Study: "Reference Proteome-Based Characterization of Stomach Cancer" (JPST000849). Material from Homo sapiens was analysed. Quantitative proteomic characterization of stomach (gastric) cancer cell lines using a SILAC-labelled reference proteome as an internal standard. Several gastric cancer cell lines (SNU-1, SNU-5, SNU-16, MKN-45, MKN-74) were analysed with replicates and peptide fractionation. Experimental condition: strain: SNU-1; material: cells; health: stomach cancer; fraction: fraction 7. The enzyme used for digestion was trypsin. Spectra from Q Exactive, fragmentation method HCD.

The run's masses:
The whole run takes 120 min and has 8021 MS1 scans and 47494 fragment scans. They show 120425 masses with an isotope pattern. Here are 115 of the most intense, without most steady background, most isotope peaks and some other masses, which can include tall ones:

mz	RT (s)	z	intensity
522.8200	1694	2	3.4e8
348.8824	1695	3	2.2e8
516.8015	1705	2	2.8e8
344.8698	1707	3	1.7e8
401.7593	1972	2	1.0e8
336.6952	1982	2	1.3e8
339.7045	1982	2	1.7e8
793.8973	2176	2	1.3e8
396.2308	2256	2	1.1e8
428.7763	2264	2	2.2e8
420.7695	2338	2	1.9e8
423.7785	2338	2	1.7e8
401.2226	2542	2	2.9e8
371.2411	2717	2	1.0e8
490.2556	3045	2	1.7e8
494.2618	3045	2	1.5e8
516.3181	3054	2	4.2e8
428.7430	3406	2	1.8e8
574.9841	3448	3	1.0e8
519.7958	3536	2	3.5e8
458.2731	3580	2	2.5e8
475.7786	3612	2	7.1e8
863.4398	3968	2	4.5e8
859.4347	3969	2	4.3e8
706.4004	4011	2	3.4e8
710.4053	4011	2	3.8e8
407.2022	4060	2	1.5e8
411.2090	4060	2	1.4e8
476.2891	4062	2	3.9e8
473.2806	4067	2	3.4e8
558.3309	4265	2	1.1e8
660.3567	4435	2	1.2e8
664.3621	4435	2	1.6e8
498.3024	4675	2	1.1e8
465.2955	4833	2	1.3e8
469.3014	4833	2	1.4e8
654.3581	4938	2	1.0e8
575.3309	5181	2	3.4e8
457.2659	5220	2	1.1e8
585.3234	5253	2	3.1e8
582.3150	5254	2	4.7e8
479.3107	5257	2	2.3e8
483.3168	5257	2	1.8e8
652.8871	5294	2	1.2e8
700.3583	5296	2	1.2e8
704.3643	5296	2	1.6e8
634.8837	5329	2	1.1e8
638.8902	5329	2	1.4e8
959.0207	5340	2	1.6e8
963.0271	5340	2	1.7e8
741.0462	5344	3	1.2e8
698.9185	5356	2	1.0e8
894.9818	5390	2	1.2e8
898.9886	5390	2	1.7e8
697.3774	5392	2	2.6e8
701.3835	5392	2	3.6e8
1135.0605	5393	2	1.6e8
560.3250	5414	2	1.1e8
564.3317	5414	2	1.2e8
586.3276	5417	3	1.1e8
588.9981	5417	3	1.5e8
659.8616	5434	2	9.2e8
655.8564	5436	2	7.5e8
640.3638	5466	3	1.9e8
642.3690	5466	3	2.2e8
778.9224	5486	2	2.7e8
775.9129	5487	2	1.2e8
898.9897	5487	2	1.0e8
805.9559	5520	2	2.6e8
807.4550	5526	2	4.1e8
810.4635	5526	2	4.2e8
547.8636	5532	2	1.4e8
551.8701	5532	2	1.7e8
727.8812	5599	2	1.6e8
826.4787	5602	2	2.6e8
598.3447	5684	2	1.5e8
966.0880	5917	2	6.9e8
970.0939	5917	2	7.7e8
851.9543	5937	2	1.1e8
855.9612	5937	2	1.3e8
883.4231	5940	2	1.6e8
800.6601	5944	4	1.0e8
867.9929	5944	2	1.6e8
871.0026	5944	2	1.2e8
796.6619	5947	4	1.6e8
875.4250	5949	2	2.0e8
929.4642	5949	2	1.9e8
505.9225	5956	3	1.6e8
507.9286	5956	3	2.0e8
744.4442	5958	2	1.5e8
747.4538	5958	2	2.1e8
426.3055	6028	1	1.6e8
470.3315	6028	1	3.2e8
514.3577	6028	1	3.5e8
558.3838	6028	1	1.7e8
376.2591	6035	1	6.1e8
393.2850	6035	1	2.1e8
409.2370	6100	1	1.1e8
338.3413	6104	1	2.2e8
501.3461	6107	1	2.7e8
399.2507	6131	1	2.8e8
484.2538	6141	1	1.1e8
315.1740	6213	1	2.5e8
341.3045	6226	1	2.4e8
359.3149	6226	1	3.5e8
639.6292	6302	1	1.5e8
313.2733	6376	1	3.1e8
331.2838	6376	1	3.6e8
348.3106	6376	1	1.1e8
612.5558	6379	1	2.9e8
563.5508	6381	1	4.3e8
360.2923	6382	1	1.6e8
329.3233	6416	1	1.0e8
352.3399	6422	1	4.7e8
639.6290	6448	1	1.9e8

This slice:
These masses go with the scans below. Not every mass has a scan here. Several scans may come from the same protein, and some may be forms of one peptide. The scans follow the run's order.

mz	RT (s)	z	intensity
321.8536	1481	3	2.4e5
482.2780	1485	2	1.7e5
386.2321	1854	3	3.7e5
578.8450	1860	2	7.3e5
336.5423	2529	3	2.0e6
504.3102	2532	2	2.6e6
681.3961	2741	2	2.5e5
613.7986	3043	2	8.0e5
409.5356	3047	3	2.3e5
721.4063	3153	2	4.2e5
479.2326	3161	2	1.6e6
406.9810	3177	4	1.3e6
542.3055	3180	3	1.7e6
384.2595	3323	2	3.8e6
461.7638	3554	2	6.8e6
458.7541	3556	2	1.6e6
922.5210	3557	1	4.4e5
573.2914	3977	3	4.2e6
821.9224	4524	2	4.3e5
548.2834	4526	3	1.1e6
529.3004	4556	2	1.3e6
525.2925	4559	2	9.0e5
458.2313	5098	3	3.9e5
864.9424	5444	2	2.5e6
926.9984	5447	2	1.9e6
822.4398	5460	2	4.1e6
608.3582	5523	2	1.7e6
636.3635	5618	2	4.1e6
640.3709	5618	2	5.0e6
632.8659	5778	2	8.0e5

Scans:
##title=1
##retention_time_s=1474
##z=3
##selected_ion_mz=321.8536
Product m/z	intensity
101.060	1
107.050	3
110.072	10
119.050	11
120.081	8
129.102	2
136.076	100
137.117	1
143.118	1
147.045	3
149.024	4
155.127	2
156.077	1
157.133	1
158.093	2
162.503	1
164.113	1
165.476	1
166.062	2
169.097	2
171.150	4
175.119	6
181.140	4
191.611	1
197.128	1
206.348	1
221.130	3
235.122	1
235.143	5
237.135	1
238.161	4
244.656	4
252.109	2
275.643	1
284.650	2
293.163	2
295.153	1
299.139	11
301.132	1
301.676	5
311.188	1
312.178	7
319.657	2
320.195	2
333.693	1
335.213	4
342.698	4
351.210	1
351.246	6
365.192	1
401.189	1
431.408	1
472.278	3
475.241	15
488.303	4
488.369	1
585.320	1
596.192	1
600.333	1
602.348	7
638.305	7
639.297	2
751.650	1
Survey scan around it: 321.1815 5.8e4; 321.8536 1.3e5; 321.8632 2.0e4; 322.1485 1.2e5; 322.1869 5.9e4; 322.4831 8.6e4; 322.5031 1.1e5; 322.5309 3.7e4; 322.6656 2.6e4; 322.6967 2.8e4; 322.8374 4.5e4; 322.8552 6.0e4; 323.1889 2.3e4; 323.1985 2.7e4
First choice: YVVNHLGR[Label:13C(6)] (99%)
Source protein: NADH dehydrogenase [ubiquinone] 1 alpha subcomplex subunit 9, mitochondrial (NDUFA9, Q16795)
Fragment assignments: 110.072 = imm. H; 136.076 = imm. Y; 164.113 = y1-NH3; 181.140 = y1; 235.143 = a2; 238.161 = y2; 244.656 = y4++; 252.109 = internal-NH; 293.163 = y5-NH3++; 301.676 = y5++; 342.698 = y6-NH3++; 351.210 = y6++; 351.246 = y3; 365.192 = internal-NHL; 488.303 = y4; 585.320 = y5-NH3; 602.348 = y5

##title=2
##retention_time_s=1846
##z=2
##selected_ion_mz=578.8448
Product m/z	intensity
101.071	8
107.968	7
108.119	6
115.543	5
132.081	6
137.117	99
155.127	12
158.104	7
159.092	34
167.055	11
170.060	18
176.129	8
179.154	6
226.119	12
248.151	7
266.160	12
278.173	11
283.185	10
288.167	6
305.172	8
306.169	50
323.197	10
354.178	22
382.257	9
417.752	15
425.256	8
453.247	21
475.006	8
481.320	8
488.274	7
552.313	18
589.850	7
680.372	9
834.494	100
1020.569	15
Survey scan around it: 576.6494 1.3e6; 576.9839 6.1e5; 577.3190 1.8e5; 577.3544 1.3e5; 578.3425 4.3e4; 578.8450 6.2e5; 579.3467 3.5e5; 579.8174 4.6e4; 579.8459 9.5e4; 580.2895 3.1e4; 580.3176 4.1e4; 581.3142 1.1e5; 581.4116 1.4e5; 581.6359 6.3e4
First choice: K[Label:13C(6)15N(2)]WPQQVVQK[Label:13C(6)15N(2)] (99%)
Source protein: High mobility group protein HMGI-C (HMGA2, P52926)
Fragment assignments: 101.071 = imm. Q; 137.117 = y1-H2O; 155.127 = y1; 159.092 = imm. W; 226.119 = internal-PQ; 266.160 = y2-NH3; 283.185 = y2; 306.169 = b2-NH3; 323.197 = b2; 354.178 = internal-PQQ; 382.257 = y3; 417.752 = y7++; 453.247 = internal-PQQV; 481.320 = y4; 552.313 = internal-PQQVV; 680.372 = internal-PQQVVQ; 834.494 = y7; 1020.569 = y8

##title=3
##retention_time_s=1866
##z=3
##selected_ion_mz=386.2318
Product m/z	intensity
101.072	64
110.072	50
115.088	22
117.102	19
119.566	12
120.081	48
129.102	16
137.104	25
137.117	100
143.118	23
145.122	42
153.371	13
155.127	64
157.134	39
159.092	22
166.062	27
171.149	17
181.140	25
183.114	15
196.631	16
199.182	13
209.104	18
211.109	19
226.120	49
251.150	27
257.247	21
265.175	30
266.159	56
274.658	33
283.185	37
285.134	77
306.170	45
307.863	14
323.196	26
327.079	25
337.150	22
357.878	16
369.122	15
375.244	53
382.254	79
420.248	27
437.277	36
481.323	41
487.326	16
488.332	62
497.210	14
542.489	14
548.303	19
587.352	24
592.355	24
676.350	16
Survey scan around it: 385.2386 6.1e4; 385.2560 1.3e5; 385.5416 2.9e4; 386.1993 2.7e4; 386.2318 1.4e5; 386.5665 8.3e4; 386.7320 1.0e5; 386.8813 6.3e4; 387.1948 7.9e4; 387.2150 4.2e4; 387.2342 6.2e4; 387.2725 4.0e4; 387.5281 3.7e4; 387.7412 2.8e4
Same neutral mass as scan 2, at another charge and at about the same time. The peaks in common include that scan's b2, y1, y2, y3 and y4.
First choice: K[Label:13C(6)15N(2)]WPQQVVQK[Label:13C(6)15N(2)] (99%)
Source protein: High mobility group protein HMGI-C (HMGA2, P52926)
Fragment assignments: 101.072 = imm. Q; 137.117 = y1-H2O; 155.127 = y1; 159.092 = imm. W; 265.175 = y2-H2O; 266.159 = y2-NH3; 274.658 = b4++; 283.185 = y2; 306.170 = b2-NH3; 323.196 = b2; 382.254 = y3; 420.248 = b3; 481.323 = y4; 548.303 = b4; 592.355 = y5-NH3

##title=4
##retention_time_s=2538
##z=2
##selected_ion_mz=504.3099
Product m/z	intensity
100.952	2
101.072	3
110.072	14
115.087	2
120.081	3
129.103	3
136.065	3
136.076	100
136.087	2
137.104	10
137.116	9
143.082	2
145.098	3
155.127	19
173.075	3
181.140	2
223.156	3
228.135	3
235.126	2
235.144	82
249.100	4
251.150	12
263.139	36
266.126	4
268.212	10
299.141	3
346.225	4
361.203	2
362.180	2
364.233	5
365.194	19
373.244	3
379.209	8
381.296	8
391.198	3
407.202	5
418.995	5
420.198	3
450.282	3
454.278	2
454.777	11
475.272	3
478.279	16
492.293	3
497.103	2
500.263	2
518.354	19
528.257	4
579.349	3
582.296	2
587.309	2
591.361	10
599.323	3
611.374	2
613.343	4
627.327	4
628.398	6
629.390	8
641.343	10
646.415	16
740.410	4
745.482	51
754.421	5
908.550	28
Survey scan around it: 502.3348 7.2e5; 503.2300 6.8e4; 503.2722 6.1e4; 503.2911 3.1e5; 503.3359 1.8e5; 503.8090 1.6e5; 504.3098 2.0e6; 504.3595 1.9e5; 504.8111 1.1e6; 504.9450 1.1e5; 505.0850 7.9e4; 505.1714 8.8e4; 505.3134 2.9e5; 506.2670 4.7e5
First choice: VYVQHLLK[Label:13C(6)15N(2)] (99%)
Source protein: NADPH--cytochrome P450 reductase (POR, P16435)
Fragment assignments: 101.072 = imm. Q; 110.072 = imm. H; 136.076 = imm. Y; 137.116 = y1-H2O; 155.127 = y1; 223.156 = internal-HL-CO; 228.135 = internal-VQ; 235.144 = a2; 251.150 = internal-HL; 263.139 = b2; 266.126 = internal-QH; 268.212 = y2; 364.233 = internal-HLL; 365.194 = internal-VQH; 373.244 = y6++; 379.209 = internal-QHL; 381.296 = y3; 391.198 = internal-YVQ; 454.777 = y7++; 478.279 = internal-VQHL; 492.293 = internal-QHLL; 518.354 = y4; 528.257 = internal-YVQH; 627.327 = b5; 629.390 = y5-NH3; 646.415 = y5; 740.410 = b6; 745.482 = y6; 908.550 = y7

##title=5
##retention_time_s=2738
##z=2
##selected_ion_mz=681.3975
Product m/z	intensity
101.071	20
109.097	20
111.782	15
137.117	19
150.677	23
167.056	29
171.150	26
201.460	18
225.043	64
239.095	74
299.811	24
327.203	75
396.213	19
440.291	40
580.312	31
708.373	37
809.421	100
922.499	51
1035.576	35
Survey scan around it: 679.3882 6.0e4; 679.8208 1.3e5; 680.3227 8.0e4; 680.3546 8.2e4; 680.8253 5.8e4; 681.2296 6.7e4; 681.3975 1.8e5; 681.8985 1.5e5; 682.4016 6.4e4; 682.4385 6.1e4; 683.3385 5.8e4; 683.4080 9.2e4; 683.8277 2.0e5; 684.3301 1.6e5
First choice: VVQLITQSPSQR[Label:13C(6)] (90%)
Source protein: Ankyrin repeat domain-containing protein 27 (ANKRD27, Q96NW4)
Fragment assignments: 101.071 = imm. Q; 171.150 = a2; 327.203 = b3; 396.213 = y7-H2O++; 440.291 = b4; 580.312 = y5; 708.373 = y6; 809.421 = y7; 922.499 = y8; 1035.576 = y9

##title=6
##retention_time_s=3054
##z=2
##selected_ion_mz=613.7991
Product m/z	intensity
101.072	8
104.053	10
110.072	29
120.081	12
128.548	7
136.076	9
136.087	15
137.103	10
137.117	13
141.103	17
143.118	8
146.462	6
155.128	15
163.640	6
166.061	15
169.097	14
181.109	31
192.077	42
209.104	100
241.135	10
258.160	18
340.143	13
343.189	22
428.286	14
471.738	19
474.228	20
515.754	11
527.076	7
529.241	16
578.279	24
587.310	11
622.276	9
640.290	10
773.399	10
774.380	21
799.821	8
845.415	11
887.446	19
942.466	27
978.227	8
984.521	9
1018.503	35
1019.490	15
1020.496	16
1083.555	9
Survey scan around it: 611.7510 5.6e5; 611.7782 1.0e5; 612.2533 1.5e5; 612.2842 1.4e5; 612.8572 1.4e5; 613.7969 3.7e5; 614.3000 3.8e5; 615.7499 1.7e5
First choice: AHMNSVLMGMK[Label:13C(6)15N(2)] (99%)
Source protein: Charged multivesicular body protein 3 (CHMP3, Q9Y3E7)
Fragment assignments: 104.053 = imm. M; 110.072 = imm. H; 137.117 = y1-H2O; 155.128 = y1; 181.109 = a2; 209.104 = b2; 340.143 = b3; 343.189 = y3; 474.228 = y4; 578.279 = y10++; 587.310 = y5; 622.276 = b6-H2O; 640.290 = b6; 773.399 = y7; 887.446 = y8; 1018.503 = y9

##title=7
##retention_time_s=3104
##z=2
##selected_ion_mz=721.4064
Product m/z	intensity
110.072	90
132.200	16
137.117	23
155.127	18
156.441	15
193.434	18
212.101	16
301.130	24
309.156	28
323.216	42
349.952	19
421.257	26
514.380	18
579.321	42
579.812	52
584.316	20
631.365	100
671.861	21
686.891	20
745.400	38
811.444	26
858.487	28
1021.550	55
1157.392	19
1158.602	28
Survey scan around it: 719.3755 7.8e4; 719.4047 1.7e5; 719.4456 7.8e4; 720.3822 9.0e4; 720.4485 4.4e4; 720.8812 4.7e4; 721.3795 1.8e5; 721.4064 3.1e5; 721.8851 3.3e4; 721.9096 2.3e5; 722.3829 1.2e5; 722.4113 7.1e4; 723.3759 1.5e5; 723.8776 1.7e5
First choice: VAIHYINPPNPAK[Label:13C(6)15N(2)] (99%)
Source protein: mRNA export factor RAE1 (RAE1, P78406)
Fragment assignments: 110.072 = imm. H; 137.117 = y1-H2O; 155.127 = y1; 212.101 = internal-NP; 301.130 = internal-HY; 309.156 = internal-NPP; 323.216 = y3; 421.257 = b4; 579.812 = y10++; 584.316 = b5; 631.365 = y6; 671.861 = y12++; 745.400 = y7; 811.444 = b7; 858.487 = y8; 1021.550 = y9; 1158.602 = y10

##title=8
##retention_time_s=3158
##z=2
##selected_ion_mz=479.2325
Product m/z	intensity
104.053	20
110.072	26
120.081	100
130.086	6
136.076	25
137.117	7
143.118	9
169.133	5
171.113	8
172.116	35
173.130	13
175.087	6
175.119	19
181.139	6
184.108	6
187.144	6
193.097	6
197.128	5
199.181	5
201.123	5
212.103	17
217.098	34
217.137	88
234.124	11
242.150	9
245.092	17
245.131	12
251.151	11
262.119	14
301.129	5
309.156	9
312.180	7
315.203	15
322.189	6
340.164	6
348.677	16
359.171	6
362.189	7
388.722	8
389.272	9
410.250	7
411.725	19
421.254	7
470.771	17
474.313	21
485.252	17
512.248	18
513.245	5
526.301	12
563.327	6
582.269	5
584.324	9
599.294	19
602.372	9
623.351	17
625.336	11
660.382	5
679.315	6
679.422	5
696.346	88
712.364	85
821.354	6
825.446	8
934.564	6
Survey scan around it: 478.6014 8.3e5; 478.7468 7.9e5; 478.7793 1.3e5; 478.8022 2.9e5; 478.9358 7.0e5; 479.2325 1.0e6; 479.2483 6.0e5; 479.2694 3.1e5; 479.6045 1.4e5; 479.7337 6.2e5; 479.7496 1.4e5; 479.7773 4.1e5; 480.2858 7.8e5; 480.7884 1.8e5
First choice: FNPNFYR (90%)
Source protein: Ubiquitin-conjugating enzyme E2 Z (UBE2Z, Q9H832)
Fragment assignments: 120.081 = imm. F; 136.076 = imm. Y; 175.119 = y1; 234.124 = a2; 245.092 = b2-NH3; 262.119 = b2; 340.164 = y5-NH3++; 348.677 = y5++; 359.171 = b3; 485.252 = y3; 582.269 = y4-NH3; 599.294 = y4; 679.315 = y5-NH3; 696.346 = y5
Further peaks fit a co-eluting peptide: VAIHYINPPNPAK (3+), giving 171.113 = b2; 315.203 = y3; 421.254 = b4; 526.301 = y5; 584.324 = b5; 623.351 = y6

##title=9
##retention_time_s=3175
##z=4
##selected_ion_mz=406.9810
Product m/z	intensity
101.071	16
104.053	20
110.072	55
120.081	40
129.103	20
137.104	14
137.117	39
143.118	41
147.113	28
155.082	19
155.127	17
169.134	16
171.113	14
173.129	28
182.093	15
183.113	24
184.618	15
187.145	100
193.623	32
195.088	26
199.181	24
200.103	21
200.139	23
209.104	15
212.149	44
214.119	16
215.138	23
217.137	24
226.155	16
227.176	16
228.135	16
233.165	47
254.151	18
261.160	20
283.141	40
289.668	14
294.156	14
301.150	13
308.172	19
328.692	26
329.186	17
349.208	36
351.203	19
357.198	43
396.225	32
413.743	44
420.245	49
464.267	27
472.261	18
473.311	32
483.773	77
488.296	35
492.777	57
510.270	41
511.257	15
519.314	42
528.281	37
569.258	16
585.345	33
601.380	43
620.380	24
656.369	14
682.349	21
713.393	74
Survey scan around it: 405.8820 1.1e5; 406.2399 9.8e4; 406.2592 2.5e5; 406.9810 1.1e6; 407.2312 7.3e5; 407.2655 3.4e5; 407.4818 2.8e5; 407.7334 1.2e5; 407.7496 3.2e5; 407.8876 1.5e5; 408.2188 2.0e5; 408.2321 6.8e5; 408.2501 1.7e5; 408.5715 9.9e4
First choice: QATINIGTIGHVAHGK[Label:13C(6)15N(2)] (99%)
Source protein: Eukaryotic translation initiation factor 2 subunit 3B (EIF2S3B, Q2VIR3) (or a close relative)
Fragment assignments: 101.071 = a1; 110.072 = imm. H; 137.117 = y1-H2O; 143.118 = internal-IG-CO; 155.127 = y1; 171.113 = internal-IG; 182.093 = b2-H2O; 187.145 = internal-TI-CO; 195.088 = internal-GH; 200.103 = b2; 200.139 = internal-IN-CO; 209.104 = internal-AH; 212.149 = y2; 215.138 = internal-TI; 228.135 = internal-IN; 283.141 = b3-H2O; 294.156 = internal-GHV; 301.150 = b3; 308.172 = internal-IGH; 328.692 = y6++; 349.208 = y3; 357.198 = y7++; 396.225 = b4-H2O; 413.743 = y8++; 420.245 = y4; 464.267 = y9++; 483.773 = y10-H2O++; 492.777 = y10++; 510.270 = b5-H2O; 511.257 = b5-NH3; 519.314 = y5; 528.281 = b5; 656.369 = y6; 713.393 = y7

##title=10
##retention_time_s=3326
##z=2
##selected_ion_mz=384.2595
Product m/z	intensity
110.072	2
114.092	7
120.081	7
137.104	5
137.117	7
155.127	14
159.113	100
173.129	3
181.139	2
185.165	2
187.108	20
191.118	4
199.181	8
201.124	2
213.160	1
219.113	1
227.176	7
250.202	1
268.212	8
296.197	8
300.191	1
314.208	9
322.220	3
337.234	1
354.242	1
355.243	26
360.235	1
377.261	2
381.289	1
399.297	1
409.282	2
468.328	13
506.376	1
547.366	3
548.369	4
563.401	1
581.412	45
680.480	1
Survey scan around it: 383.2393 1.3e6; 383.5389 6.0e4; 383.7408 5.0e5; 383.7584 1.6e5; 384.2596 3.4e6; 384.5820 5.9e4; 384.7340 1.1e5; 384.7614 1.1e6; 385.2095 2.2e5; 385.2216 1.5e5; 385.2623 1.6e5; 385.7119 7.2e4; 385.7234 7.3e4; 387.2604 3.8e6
First choice: SVIISIK[Label:13C(6)15N(2)] (50%) / SVLISLK[Label:13C(6)15N(2)] (50%)
The sequence fits with Ile and with Leu.
Source protein: TBC1 domain family member 8B (TBC1D8B, Q0IIM8) (or a close relative)
Fragment assignments under the best match: 137.117 = y1-H2O; 155.127 = y1; 159.113 = a2; 173.129 = internal-IS-CO; 185.165 = internal-VI-CO; 187.108 = b2; 199.181 = internal-II-CO; 201.124 = internal-IS; 213.160 = internal-VI; 227.176 = internal-II; 250.202 = y2-H2O; 268.212 = y2; 296.197 = internal-IIS-H2O; 300.191 = b3; 314.208 = internal-IIS; 337.234 = y3-H2O; 355.243 = y3; 468.328 = y4; 563.401 = y5-H2O; 581.412 = y5; 680.480 = y6

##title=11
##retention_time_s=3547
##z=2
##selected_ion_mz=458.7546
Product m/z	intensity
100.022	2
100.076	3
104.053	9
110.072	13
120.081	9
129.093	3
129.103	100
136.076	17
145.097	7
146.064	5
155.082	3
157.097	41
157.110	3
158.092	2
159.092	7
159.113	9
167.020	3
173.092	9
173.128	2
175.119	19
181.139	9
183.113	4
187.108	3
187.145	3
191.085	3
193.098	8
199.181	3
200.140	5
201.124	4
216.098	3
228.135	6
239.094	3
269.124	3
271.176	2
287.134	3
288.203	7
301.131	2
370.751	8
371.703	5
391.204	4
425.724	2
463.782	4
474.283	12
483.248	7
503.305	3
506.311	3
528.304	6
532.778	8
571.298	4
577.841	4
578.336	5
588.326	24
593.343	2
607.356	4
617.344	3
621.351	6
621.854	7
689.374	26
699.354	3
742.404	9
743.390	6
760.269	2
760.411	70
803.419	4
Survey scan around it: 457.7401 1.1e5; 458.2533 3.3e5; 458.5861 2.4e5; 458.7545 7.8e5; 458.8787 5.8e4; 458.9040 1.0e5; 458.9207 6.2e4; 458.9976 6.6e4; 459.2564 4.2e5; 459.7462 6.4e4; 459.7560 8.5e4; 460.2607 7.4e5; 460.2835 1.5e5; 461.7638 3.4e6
First choice: GVATNWLR (99%)
Source protein: NADPH--cytochrome P450 reductase (POR, P16435)
Fragment assignments: 129.103 = a2; 145.097 = internal-AT-CO; 155.082 = internal-AT-H2O; 157.097 = b2; 157.110 = y1-H2O; 158.092 = y1-NH3; 159.092 = imm. W; 173.092 = internal-AT; 175.119 = y1; 200.140 = a3; 216.098 = internal-TN; 228.135 = b3; 269.124 = internal-ATN-H2O; 271.176 = y2-NH3; 287.134 = internal-ATN; 288.203 = y2; 301.131 = internal-NW; 371.703 = y6-H2O++; 474.283 = y3; 571.298 = y4-NH3; 588.326 = y4; 689.374 = y5; 742.404 = y6-H2O; 743.390 = y6-NH3; 760.411 = y6

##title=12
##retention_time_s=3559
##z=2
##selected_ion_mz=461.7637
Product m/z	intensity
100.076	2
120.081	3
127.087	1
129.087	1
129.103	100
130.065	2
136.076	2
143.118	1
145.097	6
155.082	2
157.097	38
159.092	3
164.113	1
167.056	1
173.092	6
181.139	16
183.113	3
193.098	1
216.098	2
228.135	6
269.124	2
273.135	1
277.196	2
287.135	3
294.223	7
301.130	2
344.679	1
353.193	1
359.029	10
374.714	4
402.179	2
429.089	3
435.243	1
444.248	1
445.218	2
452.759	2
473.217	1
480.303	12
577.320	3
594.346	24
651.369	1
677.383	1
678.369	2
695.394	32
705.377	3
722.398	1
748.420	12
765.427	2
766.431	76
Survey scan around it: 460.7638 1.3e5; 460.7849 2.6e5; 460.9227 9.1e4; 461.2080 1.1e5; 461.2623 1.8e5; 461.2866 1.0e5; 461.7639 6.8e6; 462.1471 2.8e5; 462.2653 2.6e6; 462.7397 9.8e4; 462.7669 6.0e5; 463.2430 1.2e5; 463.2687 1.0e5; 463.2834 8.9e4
Compared with scan 11, this peptide measures about 6.02 Da heavier. Shared peaks include that scan's b2 and b3. Moved by the same mass: that scan's y1 to 181.139, y2 to 294.223, y3 to 480.303, y4 to 594.346, y5 to 695.394.
First choice: GVATNWLR[Label:13C(6)] (99%)
Source protein: NADPH--cytochrome P450 reductase (POR, P16435)
Fragment assignments: 129.103 = a2; 145.097 = internal-AT-CO; 155.082 = internal-AT-H2O; 157.097 = b2; 159.092 = imm. W; 164.113 = y1-NH3; 173.092 = internal-AT; 181.139 = y1; 216.098 = internal-TN; 228.135 = b3; 269.124 = internal-ATN-H2O; 273.135 = internal-NW-CO; 277.196 = y2-NH3; 287.135 = internal-ATN; 294.223 = y2; 301.130 = internal-NW; 374.714 = y6-H2O++; 402.179 = internal-TNW; 452.759 = p-H2O++; 473.217 = internal-ATNW; 480.303 = y3; 577.320 = y4-NH3; 594.346 = y4; 677.383 = y5-H2O; 678.369 = y5-NH3; 695.394 = y5; 748.420 = y6-H2O; 766.431 = y6

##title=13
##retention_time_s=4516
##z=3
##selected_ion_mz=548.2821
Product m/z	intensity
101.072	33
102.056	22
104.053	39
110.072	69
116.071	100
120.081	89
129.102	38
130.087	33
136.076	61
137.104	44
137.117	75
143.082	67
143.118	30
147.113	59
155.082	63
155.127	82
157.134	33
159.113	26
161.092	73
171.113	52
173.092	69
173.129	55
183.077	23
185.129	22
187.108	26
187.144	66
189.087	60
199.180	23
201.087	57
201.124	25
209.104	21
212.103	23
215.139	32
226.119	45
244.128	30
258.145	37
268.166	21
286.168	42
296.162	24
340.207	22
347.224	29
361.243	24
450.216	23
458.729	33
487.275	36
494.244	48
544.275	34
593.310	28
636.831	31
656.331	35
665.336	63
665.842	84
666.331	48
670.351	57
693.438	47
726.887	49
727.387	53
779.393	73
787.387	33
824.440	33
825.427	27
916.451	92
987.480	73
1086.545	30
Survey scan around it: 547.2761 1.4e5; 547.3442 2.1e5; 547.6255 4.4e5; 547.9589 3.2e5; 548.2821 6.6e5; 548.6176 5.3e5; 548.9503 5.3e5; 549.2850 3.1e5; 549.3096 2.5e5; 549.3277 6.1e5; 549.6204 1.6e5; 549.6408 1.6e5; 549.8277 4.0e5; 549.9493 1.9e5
First choice: EALGSVVAHSTFSAMK[Label:13C(6)15N(2)] (99%)
Source protein: Sulfotransferase 2B1 (SULT2B1, O00204)
Fragment assignments: 102.056 = a1; 104.053 = imm. M; 110.072 = imm. H; 120.081 = imm. F; 137.117 = y1-H2O; 155.127 = y1; 173.092 = a2; 183.077 = b2-H2O; 201.087 = b2; 226.119 = internal-GSV-H2O; 244.128 = internal-GSV; 258.145 = internal-LGS; 286.168 = y2; 296.162 = b3-H2O; 450.216 = y8-NH3++; 458.729 = y8++; 494.244 = y9++; 593.310 = y11++; 636.831 = y12++; 656.331 = y13-H2O++; 665.336 = y13++; 665.842 = y13++ M+1; 727.387 = b8; 779.393 = y7; 916.451 = y8; 987.480 = y9; 1086.545 = y10

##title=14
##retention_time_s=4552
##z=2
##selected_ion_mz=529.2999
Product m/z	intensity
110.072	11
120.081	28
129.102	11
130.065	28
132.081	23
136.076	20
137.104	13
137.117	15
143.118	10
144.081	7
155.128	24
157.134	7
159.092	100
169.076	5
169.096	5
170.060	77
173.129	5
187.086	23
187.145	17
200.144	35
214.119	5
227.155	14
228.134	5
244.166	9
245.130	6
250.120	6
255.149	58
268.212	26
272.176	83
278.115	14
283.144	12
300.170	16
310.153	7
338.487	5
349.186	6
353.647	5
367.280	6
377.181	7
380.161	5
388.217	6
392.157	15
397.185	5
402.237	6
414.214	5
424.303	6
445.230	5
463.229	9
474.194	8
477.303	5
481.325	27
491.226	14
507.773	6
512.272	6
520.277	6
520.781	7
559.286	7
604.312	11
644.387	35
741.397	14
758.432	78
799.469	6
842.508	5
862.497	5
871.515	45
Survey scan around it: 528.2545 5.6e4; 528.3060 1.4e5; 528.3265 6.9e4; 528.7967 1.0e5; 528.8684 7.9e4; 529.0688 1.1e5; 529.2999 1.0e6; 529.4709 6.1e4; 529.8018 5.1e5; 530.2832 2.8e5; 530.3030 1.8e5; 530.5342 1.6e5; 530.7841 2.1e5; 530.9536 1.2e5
First choice: WLNYGGVIK[Label:13C(6)15N(2)] (99%)
Source protein: DNA primase small subunit (PRIM1, P49642)
Fragment assignments: 136.076 = imm. Y; 137.117 = y1-H2O; 155.128 = y1; 159.092 = imm. W; 214.119 = internal-GGV; 228.134 = internal-LN; 250.120 = internal-NY-CO; 268.212 = y2; 272.176 = a2; 278.115 = internal-NY; 300.170 = b2; 367.280 = y3; 377.181 = internal-YGGV; 392.157 = internal-NYGG; 397.185 = b3-NH3; 414.214 = b3; 424.303 = y4; 481.325 = y5; 644.387 = y6; 758.432 = y7; 871.515 = y8

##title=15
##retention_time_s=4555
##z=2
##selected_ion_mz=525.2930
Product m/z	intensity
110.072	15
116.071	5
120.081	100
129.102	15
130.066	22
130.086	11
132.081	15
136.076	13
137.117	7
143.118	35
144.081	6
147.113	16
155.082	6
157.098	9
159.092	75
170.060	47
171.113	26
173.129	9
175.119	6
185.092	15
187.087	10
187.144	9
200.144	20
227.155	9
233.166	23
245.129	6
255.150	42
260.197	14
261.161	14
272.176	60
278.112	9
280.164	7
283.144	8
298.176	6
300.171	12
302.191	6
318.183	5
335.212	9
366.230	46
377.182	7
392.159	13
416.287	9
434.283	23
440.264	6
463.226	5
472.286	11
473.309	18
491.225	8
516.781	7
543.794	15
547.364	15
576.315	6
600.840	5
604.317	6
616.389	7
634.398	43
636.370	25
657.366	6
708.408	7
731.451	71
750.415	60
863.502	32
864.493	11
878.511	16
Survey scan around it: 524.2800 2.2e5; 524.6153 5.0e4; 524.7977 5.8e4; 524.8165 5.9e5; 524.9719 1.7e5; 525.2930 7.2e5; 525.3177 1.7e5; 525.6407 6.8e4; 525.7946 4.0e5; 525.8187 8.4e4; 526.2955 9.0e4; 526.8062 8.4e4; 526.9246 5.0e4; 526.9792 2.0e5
Relative to scan 14, the neutral mass is about 8.01 Da lighter. Shared peaks include scan 14's b2. Shifted by that mass: scan 14's y1 to 147.113, y2 to 260.197, y4 to 416.287, y5 to 473.309, y6 to 636.370.
First choice: WLNYGGVIK (99%)
Source protein: DNA primase small subunit (PRIM1, P49642)
Fragment assignments: 129.102 = y1-H2O; 130.086 = y1-NH3; 136.076 = imm. Y; 147.113 = y1; 159.092 = imm. W; 260.197 = y2; 272.176 = a2; 278.112 = internal-YGG; 300.171 = b2; 377.182 = internal-YGGV; 392.159 = internal-NYGG; 416.287 = y4; 473.309 = y5; 516.781 = p-NH3++; 636.370 = y6; 750.415 = y7; 863.502 = y8

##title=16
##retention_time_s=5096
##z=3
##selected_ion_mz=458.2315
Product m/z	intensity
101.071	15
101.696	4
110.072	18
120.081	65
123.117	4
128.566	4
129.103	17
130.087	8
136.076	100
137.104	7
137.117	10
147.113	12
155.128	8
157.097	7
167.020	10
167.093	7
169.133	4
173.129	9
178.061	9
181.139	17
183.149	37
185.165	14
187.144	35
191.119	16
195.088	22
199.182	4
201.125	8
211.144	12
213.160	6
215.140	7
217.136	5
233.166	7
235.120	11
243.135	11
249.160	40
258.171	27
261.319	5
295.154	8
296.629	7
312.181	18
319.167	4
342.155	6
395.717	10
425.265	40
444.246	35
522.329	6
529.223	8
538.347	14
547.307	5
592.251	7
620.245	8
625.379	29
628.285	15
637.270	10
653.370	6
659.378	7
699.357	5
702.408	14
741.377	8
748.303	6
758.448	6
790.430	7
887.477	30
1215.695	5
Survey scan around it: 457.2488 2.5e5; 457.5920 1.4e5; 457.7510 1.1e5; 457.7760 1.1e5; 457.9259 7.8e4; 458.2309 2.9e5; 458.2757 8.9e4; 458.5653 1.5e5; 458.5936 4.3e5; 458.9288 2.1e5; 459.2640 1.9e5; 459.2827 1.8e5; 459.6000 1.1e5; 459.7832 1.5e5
First choice: GHFDYQSLLMR[Label:13C(6)] (99%)
Source protein: Ubiquitin-conjugating enzyme E2 Z (UBE2Z, Q9H832)
Fragment assignments: 101.071 = imm. Q; 110.072 = imm. H; 120.081 = imm. F; 136.076 = imm. Y; 167.093 = a2; 181.139 = y1; 195.088 = b2; 295.154 = y2-NH3; 312.181 = y2; 342.155 = b3; 425.265 = y3; 538.347 = y4; 592.251 = a5; 620.245 = b5; 625.379 = y5; 748.303 = b6

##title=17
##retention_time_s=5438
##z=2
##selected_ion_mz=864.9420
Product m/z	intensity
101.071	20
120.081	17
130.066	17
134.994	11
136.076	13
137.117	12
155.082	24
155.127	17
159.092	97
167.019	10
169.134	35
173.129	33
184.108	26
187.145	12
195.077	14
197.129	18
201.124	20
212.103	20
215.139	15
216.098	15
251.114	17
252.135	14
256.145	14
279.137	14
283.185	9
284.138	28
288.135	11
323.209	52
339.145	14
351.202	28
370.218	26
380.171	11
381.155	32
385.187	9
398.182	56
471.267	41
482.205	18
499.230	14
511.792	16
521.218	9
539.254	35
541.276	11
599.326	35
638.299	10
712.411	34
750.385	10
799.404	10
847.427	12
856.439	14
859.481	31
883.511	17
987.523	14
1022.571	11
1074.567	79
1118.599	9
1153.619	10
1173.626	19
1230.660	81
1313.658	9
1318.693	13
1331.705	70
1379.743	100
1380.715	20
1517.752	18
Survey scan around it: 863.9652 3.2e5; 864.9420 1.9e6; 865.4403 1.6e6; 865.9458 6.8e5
First choice: NPWTGVSQFLQTSQK[Label:13C(6)15N(2)] (99%)
Source protein: Ethanolamine-phosphate cytidylyltransferase (PCYT2, Q99447)
Fragment assignments: 101.071 = imm. Q; 120.081 = imm. F; 137.117 = y1-H2O; 155.127 = y1; 159.092 = imm. W; 184.108 = a2; 195.077 = b2-NH3; 212.103 = b2; 216.098 = internal-SQ; 256.145 = internal-PW-CO; 283.185 = y2; 284.138 = internal-PW; 288.135 = internal-WT; 370.218 = y3; 380.171 = b3-H2O; 381.155 = b3-NH3; 385.187 = internal-PWT; 398.182 = b3; 471.267 = y4; 482.205 = b4-NH3; 499.230 = b4; 541.276 = internal-PWTGV; 599.326 = y5; 638.299 = b6-NH3; 712.411 = y6; 750.385 = y13-H2O++; 799.404 = y14-NH3++; 856.439 = p-NH3++; 859.481 = y7; 987.523 = y8; 1074.567 = y9; 1173.626 = y10; 1230.660 = y11; 1331.705 = y12

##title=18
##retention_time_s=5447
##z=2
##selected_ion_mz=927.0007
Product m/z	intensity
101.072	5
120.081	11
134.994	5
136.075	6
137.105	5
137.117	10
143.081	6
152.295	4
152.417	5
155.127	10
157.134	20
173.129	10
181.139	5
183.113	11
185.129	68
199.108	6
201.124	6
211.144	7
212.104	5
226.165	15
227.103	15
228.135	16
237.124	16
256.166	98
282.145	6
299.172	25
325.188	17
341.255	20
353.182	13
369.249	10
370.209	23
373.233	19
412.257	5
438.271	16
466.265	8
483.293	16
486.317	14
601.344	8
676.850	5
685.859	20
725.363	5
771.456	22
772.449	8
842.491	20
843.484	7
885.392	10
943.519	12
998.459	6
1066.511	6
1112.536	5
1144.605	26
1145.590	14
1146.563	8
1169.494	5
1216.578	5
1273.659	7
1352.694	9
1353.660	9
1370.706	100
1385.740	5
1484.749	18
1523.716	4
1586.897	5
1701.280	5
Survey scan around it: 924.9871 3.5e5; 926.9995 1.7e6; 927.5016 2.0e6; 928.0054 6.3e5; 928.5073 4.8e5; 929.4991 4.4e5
First choice: LAALNPESNTAGLDIFAK[Label:13C(6)15N(2)] (99%)
Source protein: Chloride intracellular channel protein 1 (CLIC1, O00299)
Fragment assignments: 120.081 = imm. F; 137.117 = y1-H2O; 143.081 = internal-AA; 155.127 = y1; 157.134 = a2; 185.129 = b2; 199.108 = internal-PE-CO; 212.104 = internal-NP; 226.165 = y2; 227.103 = internal-PE; 228.135 = internal-LN; 256.166 = b3; 299.172 = internal-ALN; 325.188 = internal-LNP; 341.255 = a4; 369.249 = b4; 370.209 = internal-AALN; 373.233 = y3; 466.265 = b5-NH3; 483.293 = b5; 486.317 = y4; 601.344 = y5; 676.850 = y13-H2O++; 685.859 = y13++; 771.456 = y7; 842.491 = y8; 1144.605 = y11; 1273.659 = y12; 1352.694 = y13-H2O; 1370.706 = y13; 1484.749 = y14

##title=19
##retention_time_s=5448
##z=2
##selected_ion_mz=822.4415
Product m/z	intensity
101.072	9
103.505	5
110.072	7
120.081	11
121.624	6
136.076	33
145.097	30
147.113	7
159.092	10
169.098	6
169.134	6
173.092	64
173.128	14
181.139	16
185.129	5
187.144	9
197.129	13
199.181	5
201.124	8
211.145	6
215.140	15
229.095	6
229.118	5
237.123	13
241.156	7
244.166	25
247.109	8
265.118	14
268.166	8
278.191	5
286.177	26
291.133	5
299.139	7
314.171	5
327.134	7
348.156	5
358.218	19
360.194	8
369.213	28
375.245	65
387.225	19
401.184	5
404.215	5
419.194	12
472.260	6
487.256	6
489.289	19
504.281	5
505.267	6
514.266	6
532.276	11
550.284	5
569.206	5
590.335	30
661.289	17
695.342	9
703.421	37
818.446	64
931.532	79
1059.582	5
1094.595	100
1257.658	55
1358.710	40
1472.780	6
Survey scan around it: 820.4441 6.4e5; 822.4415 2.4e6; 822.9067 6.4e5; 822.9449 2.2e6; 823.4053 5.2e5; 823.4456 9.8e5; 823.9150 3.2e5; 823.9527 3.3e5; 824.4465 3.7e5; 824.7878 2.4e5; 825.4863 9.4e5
First choice: TALTYYLDITNPPR[Label:13C(6)] (99%)
Source protein: NADPH--cytochrome P450 reductase (POR, P16435)
Fragment assignments: 136.076 = imm. Y; 145.097 = a2; 173.092 = b2; 181.139 = y1; 185.129 = internal-AL; 187.144 = internal-LT-CO; 197.129 = internal-LT-H2O; 201.124 = internal-LD-CO; 215.140 = internal-LT; 229.118 = internal-LD; 237.123 = internal-TY-CO; 247.109 = internal-TY-H2O; 265.118 = internal-TY; 268.166 = b3-H2O; 278.191 = y2; 286.177 = b3; 299.139 = internal-YY-CO; 327.134 = internal-YY; 358.218 = y3-NH3; 369.213 = b4-H2O; 375.245 = y3; 387.225 = b4; 472.260 = y4-NH3; 489.289 = y4; 505.267 = internal-YLDI; 532.276 = b5-H2O; 550.284 = b5; 590.335 = y5; 695.342 = b6-H2O; 703.421 = y6; 818.446 = y7; 931.532 = y8; 1094.595 = y9; 1257.658 = y10; 1358.710 = y11

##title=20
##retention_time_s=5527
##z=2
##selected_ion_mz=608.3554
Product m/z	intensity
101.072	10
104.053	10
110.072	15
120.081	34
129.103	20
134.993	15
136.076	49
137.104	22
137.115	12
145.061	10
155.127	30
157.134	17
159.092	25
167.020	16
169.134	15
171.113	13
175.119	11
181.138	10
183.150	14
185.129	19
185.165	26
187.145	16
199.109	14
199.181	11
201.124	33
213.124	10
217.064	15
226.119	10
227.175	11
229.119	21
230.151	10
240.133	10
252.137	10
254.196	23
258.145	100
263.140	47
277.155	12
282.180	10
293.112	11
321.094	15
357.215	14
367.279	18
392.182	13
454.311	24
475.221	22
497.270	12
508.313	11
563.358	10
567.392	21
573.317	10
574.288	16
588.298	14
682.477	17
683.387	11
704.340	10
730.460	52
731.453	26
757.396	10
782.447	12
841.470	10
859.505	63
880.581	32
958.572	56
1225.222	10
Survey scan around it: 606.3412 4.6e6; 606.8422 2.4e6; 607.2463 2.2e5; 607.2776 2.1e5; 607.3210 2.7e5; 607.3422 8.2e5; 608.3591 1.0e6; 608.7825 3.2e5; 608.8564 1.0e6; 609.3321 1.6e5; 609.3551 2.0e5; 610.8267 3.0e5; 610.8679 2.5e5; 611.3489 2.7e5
First choice: SGIVEYLSLVK[Label:13C(6)15N(2)] (99%)
Source protein: DNA primase small subunit (PRIM1, P49642)
Fragment assignments: 136.076 = imm. Y; 137.115 = y1-H2O; 145.061 = b2; 155.127 = y1; 230.151 = a3; 240.133 = b3-H2O; 254.196 = y2; 258.145 = b3; 357.215 = b4; 367.279 = y3; 392.182 = internal-VEY; 454.311 = y4; 567.392 = y5; 730.460 = y6; 859.505 = y7; 958.572 = y8

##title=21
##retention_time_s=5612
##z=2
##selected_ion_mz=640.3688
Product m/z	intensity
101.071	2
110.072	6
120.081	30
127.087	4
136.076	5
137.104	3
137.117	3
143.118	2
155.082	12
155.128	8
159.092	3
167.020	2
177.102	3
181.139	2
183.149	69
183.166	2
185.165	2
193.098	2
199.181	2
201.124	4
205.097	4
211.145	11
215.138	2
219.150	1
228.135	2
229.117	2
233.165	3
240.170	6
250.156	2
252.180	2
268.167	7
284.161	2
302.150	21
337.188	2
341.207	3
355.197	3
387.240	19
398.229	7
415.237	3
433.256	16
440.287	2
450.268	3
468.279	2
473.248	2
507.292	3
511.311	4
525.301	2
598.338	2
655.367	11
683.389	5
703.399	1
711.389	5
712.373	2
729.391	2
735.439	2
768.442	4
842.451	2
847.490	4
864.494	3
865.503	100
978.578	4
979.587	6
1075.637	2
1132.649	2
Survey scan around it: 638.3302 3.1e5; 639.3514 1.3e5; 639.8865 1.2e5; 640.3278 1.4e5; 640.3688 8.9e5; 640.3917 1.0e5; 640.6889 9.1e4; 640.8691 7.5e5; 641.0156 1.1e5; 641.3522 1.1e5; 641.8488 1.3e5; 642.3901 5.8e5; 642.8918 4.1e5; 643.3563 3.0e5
First choice: FGPIPLGSLGWK[Label:13C(6)15N(2)] (99%)
Source protein: NADH dehydrogenase [ubiquinone] 1 alpha subcomplex subunit 9, mitochondrial (NDUFA9, Q16795)
Fragment assignments: 120.081 = imm. F; 127.087 = internal-GP-CO; 137.117 = y1-H2O; 155.082 = internal-GP; 155.128 = y1; 159.092 = imm. W; 177.102 = a2; 183.149 = internal-PI-CO; 201.124 = internal-SL; 205.097 = b2; 211.145 = internal-PI; 268.167 = internal-GPI; 302.150 = b3; 341.207 = y2; 355.197 = internal-PLGS; 387.240 = a4; 398.229 = y3; 415.237 = b4; 433.256 = y8++; 468.279 = internal-PLGSL; 511.311 = y4; 525.301 = internal-PLGSLG; 598.338 = y5; 655.367 = y6; 768.442 = y7; 847.490 = y8-H2O; 864.494 = b9-H2O; 865.503 = y8; 978.578 = y9; 1075.637 = y10; 1132.649 = y11

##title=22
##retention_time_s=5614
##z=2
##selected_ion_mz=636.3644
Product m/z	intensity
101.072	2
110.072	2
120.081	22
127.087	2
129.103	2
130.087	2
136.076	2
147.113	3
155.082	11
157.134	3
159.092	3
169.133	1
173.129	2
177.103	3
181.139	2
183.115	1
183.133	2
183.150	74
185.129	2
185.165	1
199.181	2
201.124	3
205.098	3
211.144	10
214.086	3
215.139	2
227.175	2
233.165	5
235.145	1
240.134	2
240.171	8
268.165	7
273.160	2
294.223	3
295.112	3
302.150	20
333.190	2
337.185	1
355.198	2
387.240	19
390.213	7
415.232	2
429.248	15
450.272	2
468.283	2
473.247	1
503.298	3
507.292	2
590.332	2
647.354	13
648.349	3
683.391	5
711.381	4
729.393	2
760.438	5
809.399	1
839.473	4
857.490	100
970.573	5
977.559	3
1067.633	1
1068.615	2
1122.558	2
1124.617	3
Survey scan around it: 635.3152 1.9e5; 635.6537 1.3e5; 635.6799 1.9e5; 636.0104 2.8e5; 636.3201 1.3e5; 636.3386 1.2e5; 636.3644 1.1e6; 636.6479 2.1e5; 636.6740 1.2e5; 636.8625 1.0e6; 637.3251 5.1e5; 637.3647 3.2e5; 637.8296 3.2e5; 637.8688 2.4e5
Relative to scan 21, the neutral mass is about 8.01 Da lighter. The peaks in common include scan 21's b2, b3 and b4. Moved by the same mass: that scan's y1 to 147.113, y2 to 333.190, y3 to 390.213, y4 to 503.298, y5 to 590.332.
First choice: FGPIPLGSLGWK (99%)
Source protein: NADH dehydrogenase [ubiquinone] 1 alpha subcomplex subunit 9, mitochondrial (NDUFA9, Q16795)
Fragment assignments: 120.081 = imm. F; 127.087 = internal-GP-CO; 129.103 = y1-H2O; 130.087 = y1-NH3; 147.113 = y1; 155.082 = internal-GP; 159.092 = imm. W; 173.129 = internal-SL-CO; 177.103 = a2; 183.150 = internal-PI-CO; 201.124 = internal-SL; 205.098 = b2; 211.144 = internal-PI; 268.165 = internal-GPI; 302.150 = b3; 333.190 = y2; 355.198 = internal-PLGS; 387.240 = a4; 390.213 = y3; 415.232 = b4; 429.248 = y8++; 468.283 = internal-PLGSL; 503.298 = y4; 590.332 = y5; 647.354 = y6; 760.438 = y7; 839.473 = y8-H2O; 857.490 = y8; 970.573 = y9; 1067.633 = y10

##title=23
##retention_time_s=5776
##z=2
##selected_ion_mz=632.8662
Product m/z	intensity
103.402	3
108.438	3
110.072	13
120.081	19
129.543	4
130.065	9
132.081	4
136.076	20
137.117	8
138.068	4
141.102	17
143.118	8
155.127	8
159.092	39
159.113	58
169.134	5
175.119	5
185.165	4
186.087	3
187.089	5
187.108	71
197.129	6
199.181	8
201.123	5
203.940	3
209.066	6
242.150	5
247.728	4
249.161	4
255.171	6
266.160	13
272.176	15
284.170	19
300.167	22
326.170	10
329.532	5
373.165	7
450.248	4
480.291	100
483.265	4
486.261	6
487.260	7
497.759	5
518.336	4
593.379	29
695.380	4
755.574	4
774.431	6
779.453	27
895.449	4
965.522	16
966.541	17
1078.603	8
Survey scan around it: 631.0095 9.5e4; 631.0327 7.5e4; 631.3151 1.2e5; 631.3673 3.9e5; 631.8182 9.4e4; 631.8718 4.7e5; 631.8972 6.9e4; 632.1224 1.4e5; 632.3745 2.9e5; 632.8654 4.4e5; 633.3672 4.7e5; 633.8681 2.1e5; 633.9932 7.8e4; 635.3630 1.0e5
First choice: SVLWWLPVEK[Label:13C(6)15N(2)] (99%)
Source protein: Inactive C-alpha-formylglycine-generating enzyme 2 (SUMF2, Q8NBJ7)
Fragment assignments: 137.117 = y1-H2O; 155.127 = y1; 159.092 = imm. W; 159.113 = a2; 169.134 = internal-PV-CO; 187.108 = b2; 197.129 = internal-PV; 266.160 = y2-H2O; 284.170 = y2; 326.170 = internal-PVE; 373.165 = internal-WW; 480.291 = y4; 483.265 = y7++; 593.379 = y5; 779.453 = y6; 965.522 = y7; 1078.603 = y8

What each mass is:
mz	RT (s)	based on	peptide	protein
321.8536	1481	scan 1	YVVNHLGR[Label:13C(6)]	NDUFA9
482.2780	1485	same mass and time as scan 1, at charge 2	YVVNHLGR[Label:13C(6)]	NDUFA9
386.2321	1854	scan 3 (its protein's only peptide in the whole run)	K[Label:13C(6)15N(2)]WPQQVVQK[Label:13C(6)15N(2)]	HMGA2 (rests on one peptide)
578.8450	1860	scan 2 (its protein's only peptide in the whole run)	K[Label:13C(6)15N(2)]WPQQVVQK[Label:13C(6)15N(2)]	HMGA2 (rests on one peptide)
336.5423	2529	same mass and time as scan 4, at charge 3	VYVQHLLK[Label:13C(6)15N(2)]	POR
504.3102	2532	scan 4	VYVQHLLK[Label:13C(6)15N(2)]	POR
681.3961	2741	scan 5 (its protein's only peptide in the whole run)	VVQLITQSPSQR[Label:13C(6)]	ANKRD27 (rests on one peptide)
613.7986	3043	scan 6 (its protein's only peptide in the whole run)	AHMNSVLMGMK[Label:13C(6)15N(2)]	CHMP3 (rests on one peptide)
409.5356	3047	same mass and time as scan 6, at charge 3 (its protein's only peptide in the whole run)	AHMNSVLMGMK[Label:13C(6)15N(2)]	CHMP3 (rests on one peptide)
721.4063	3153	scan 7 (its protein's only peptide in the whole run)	VAIHYINPPNPAK[Label:13C(6)15N(2)]	RAE1 (rests on one peptide)
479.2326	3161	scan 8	FNPNFYR	UBE2Z
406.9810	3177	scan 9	QATINIGTIGHVAHGK[Label:13C(6)15N(2)]	EIF2S3B (or a close relative)
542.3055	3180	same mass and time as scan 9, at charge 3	QATINIGTIGHVAHGK[Label:13C(6)15N(2)]	EIF2S3B (or a close relative)
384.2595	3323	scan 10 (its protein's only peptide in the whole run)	SVIISIK[Label:13C(6)15N(2)] (I or L uncertain)	TBC1D8B (or a close relative) (rests on one peptide)
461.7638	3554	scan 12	GVATNWLR[Label:13C(6)]	POR
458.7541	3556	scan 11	GVATNWLR	POR
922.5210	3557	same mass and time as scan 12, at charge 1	GVATNWLR[Label:13C(6)]	POR
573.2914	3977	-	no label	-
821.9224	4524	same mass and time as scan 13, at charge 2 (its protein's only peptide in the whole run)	EALGSVVAHSTFSAMK[Label:13C(6)15N(2)]	SULT2B1 (rests on one peptide)
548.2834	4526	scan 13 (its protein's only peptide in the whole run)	EALGSVVAHSTFSAMK[Label:13C(6)15N(2)]	SULT2B1 (rests on one peptide)
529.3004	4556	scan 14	WLNYGGVIK[Label:13C(6)15N(2)]	PRIM1
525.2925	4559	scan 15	WLNYGGVIK	PRIM1
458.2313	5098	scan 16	GHFDYQSLLMR[Label:13C(6)]	UBE2Z
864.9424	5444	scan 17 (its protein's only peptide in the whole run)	NPWTGVSQFLQTSQK[Label:13C(6)15N(2)]	PCYT2 (rests on one peptide)
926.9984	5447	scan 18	LAALNPESNTAGLDIFAK[Label:13C(6)15N(2)]	CLIC1
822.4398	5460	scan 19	TALTYYLDITNPPR[Label:13C(6)]	POR
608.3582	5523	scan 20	SGIVEYLSLVK[Label:13C(6)15N(2)]	PRIM1
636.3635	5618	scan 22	FGPIPLGSLGWK	NDUFA9
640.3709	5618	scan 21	FGPIPLGSLGWK[Label:13C(6)15N(2)]	NDUFA9
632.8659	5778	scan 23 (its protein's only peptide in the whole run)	SVLWWLPVEK[Label:13C(6)15N(2)]	SUMF2 (rests on one peptide)

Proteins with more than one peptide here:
- Scans 1, 21 and 22: 2 peptides of NADH dehydrogenase [ubiquinone] 1 alpha subcomplex subunit 9, mitochondrial (NDUFA9, Q16795). These scans cover residues 68-75 and 223-234 of its 377 residues.
- Scans 4, 11, 12 and 19: 3 peptides of NADPH--cytochrome P450 reductase (POR, P16435). These scans cover residues 369-382, 488-495 and 603-610 of its 677 residues.
- Scans 8 and 16: 2 peptides of Ubiquitin-conjugating enzyme E2 Z (UBE2Z, Q9H832). These scans cover residues 177-183 and 306-316 of its 354 residues.
- Scans 14, 15 and 20: 2 peptides of DNA primase small subunit (PRIM1, P49642). These scans cover residues 29-37 and 183-193 of its 420 residues.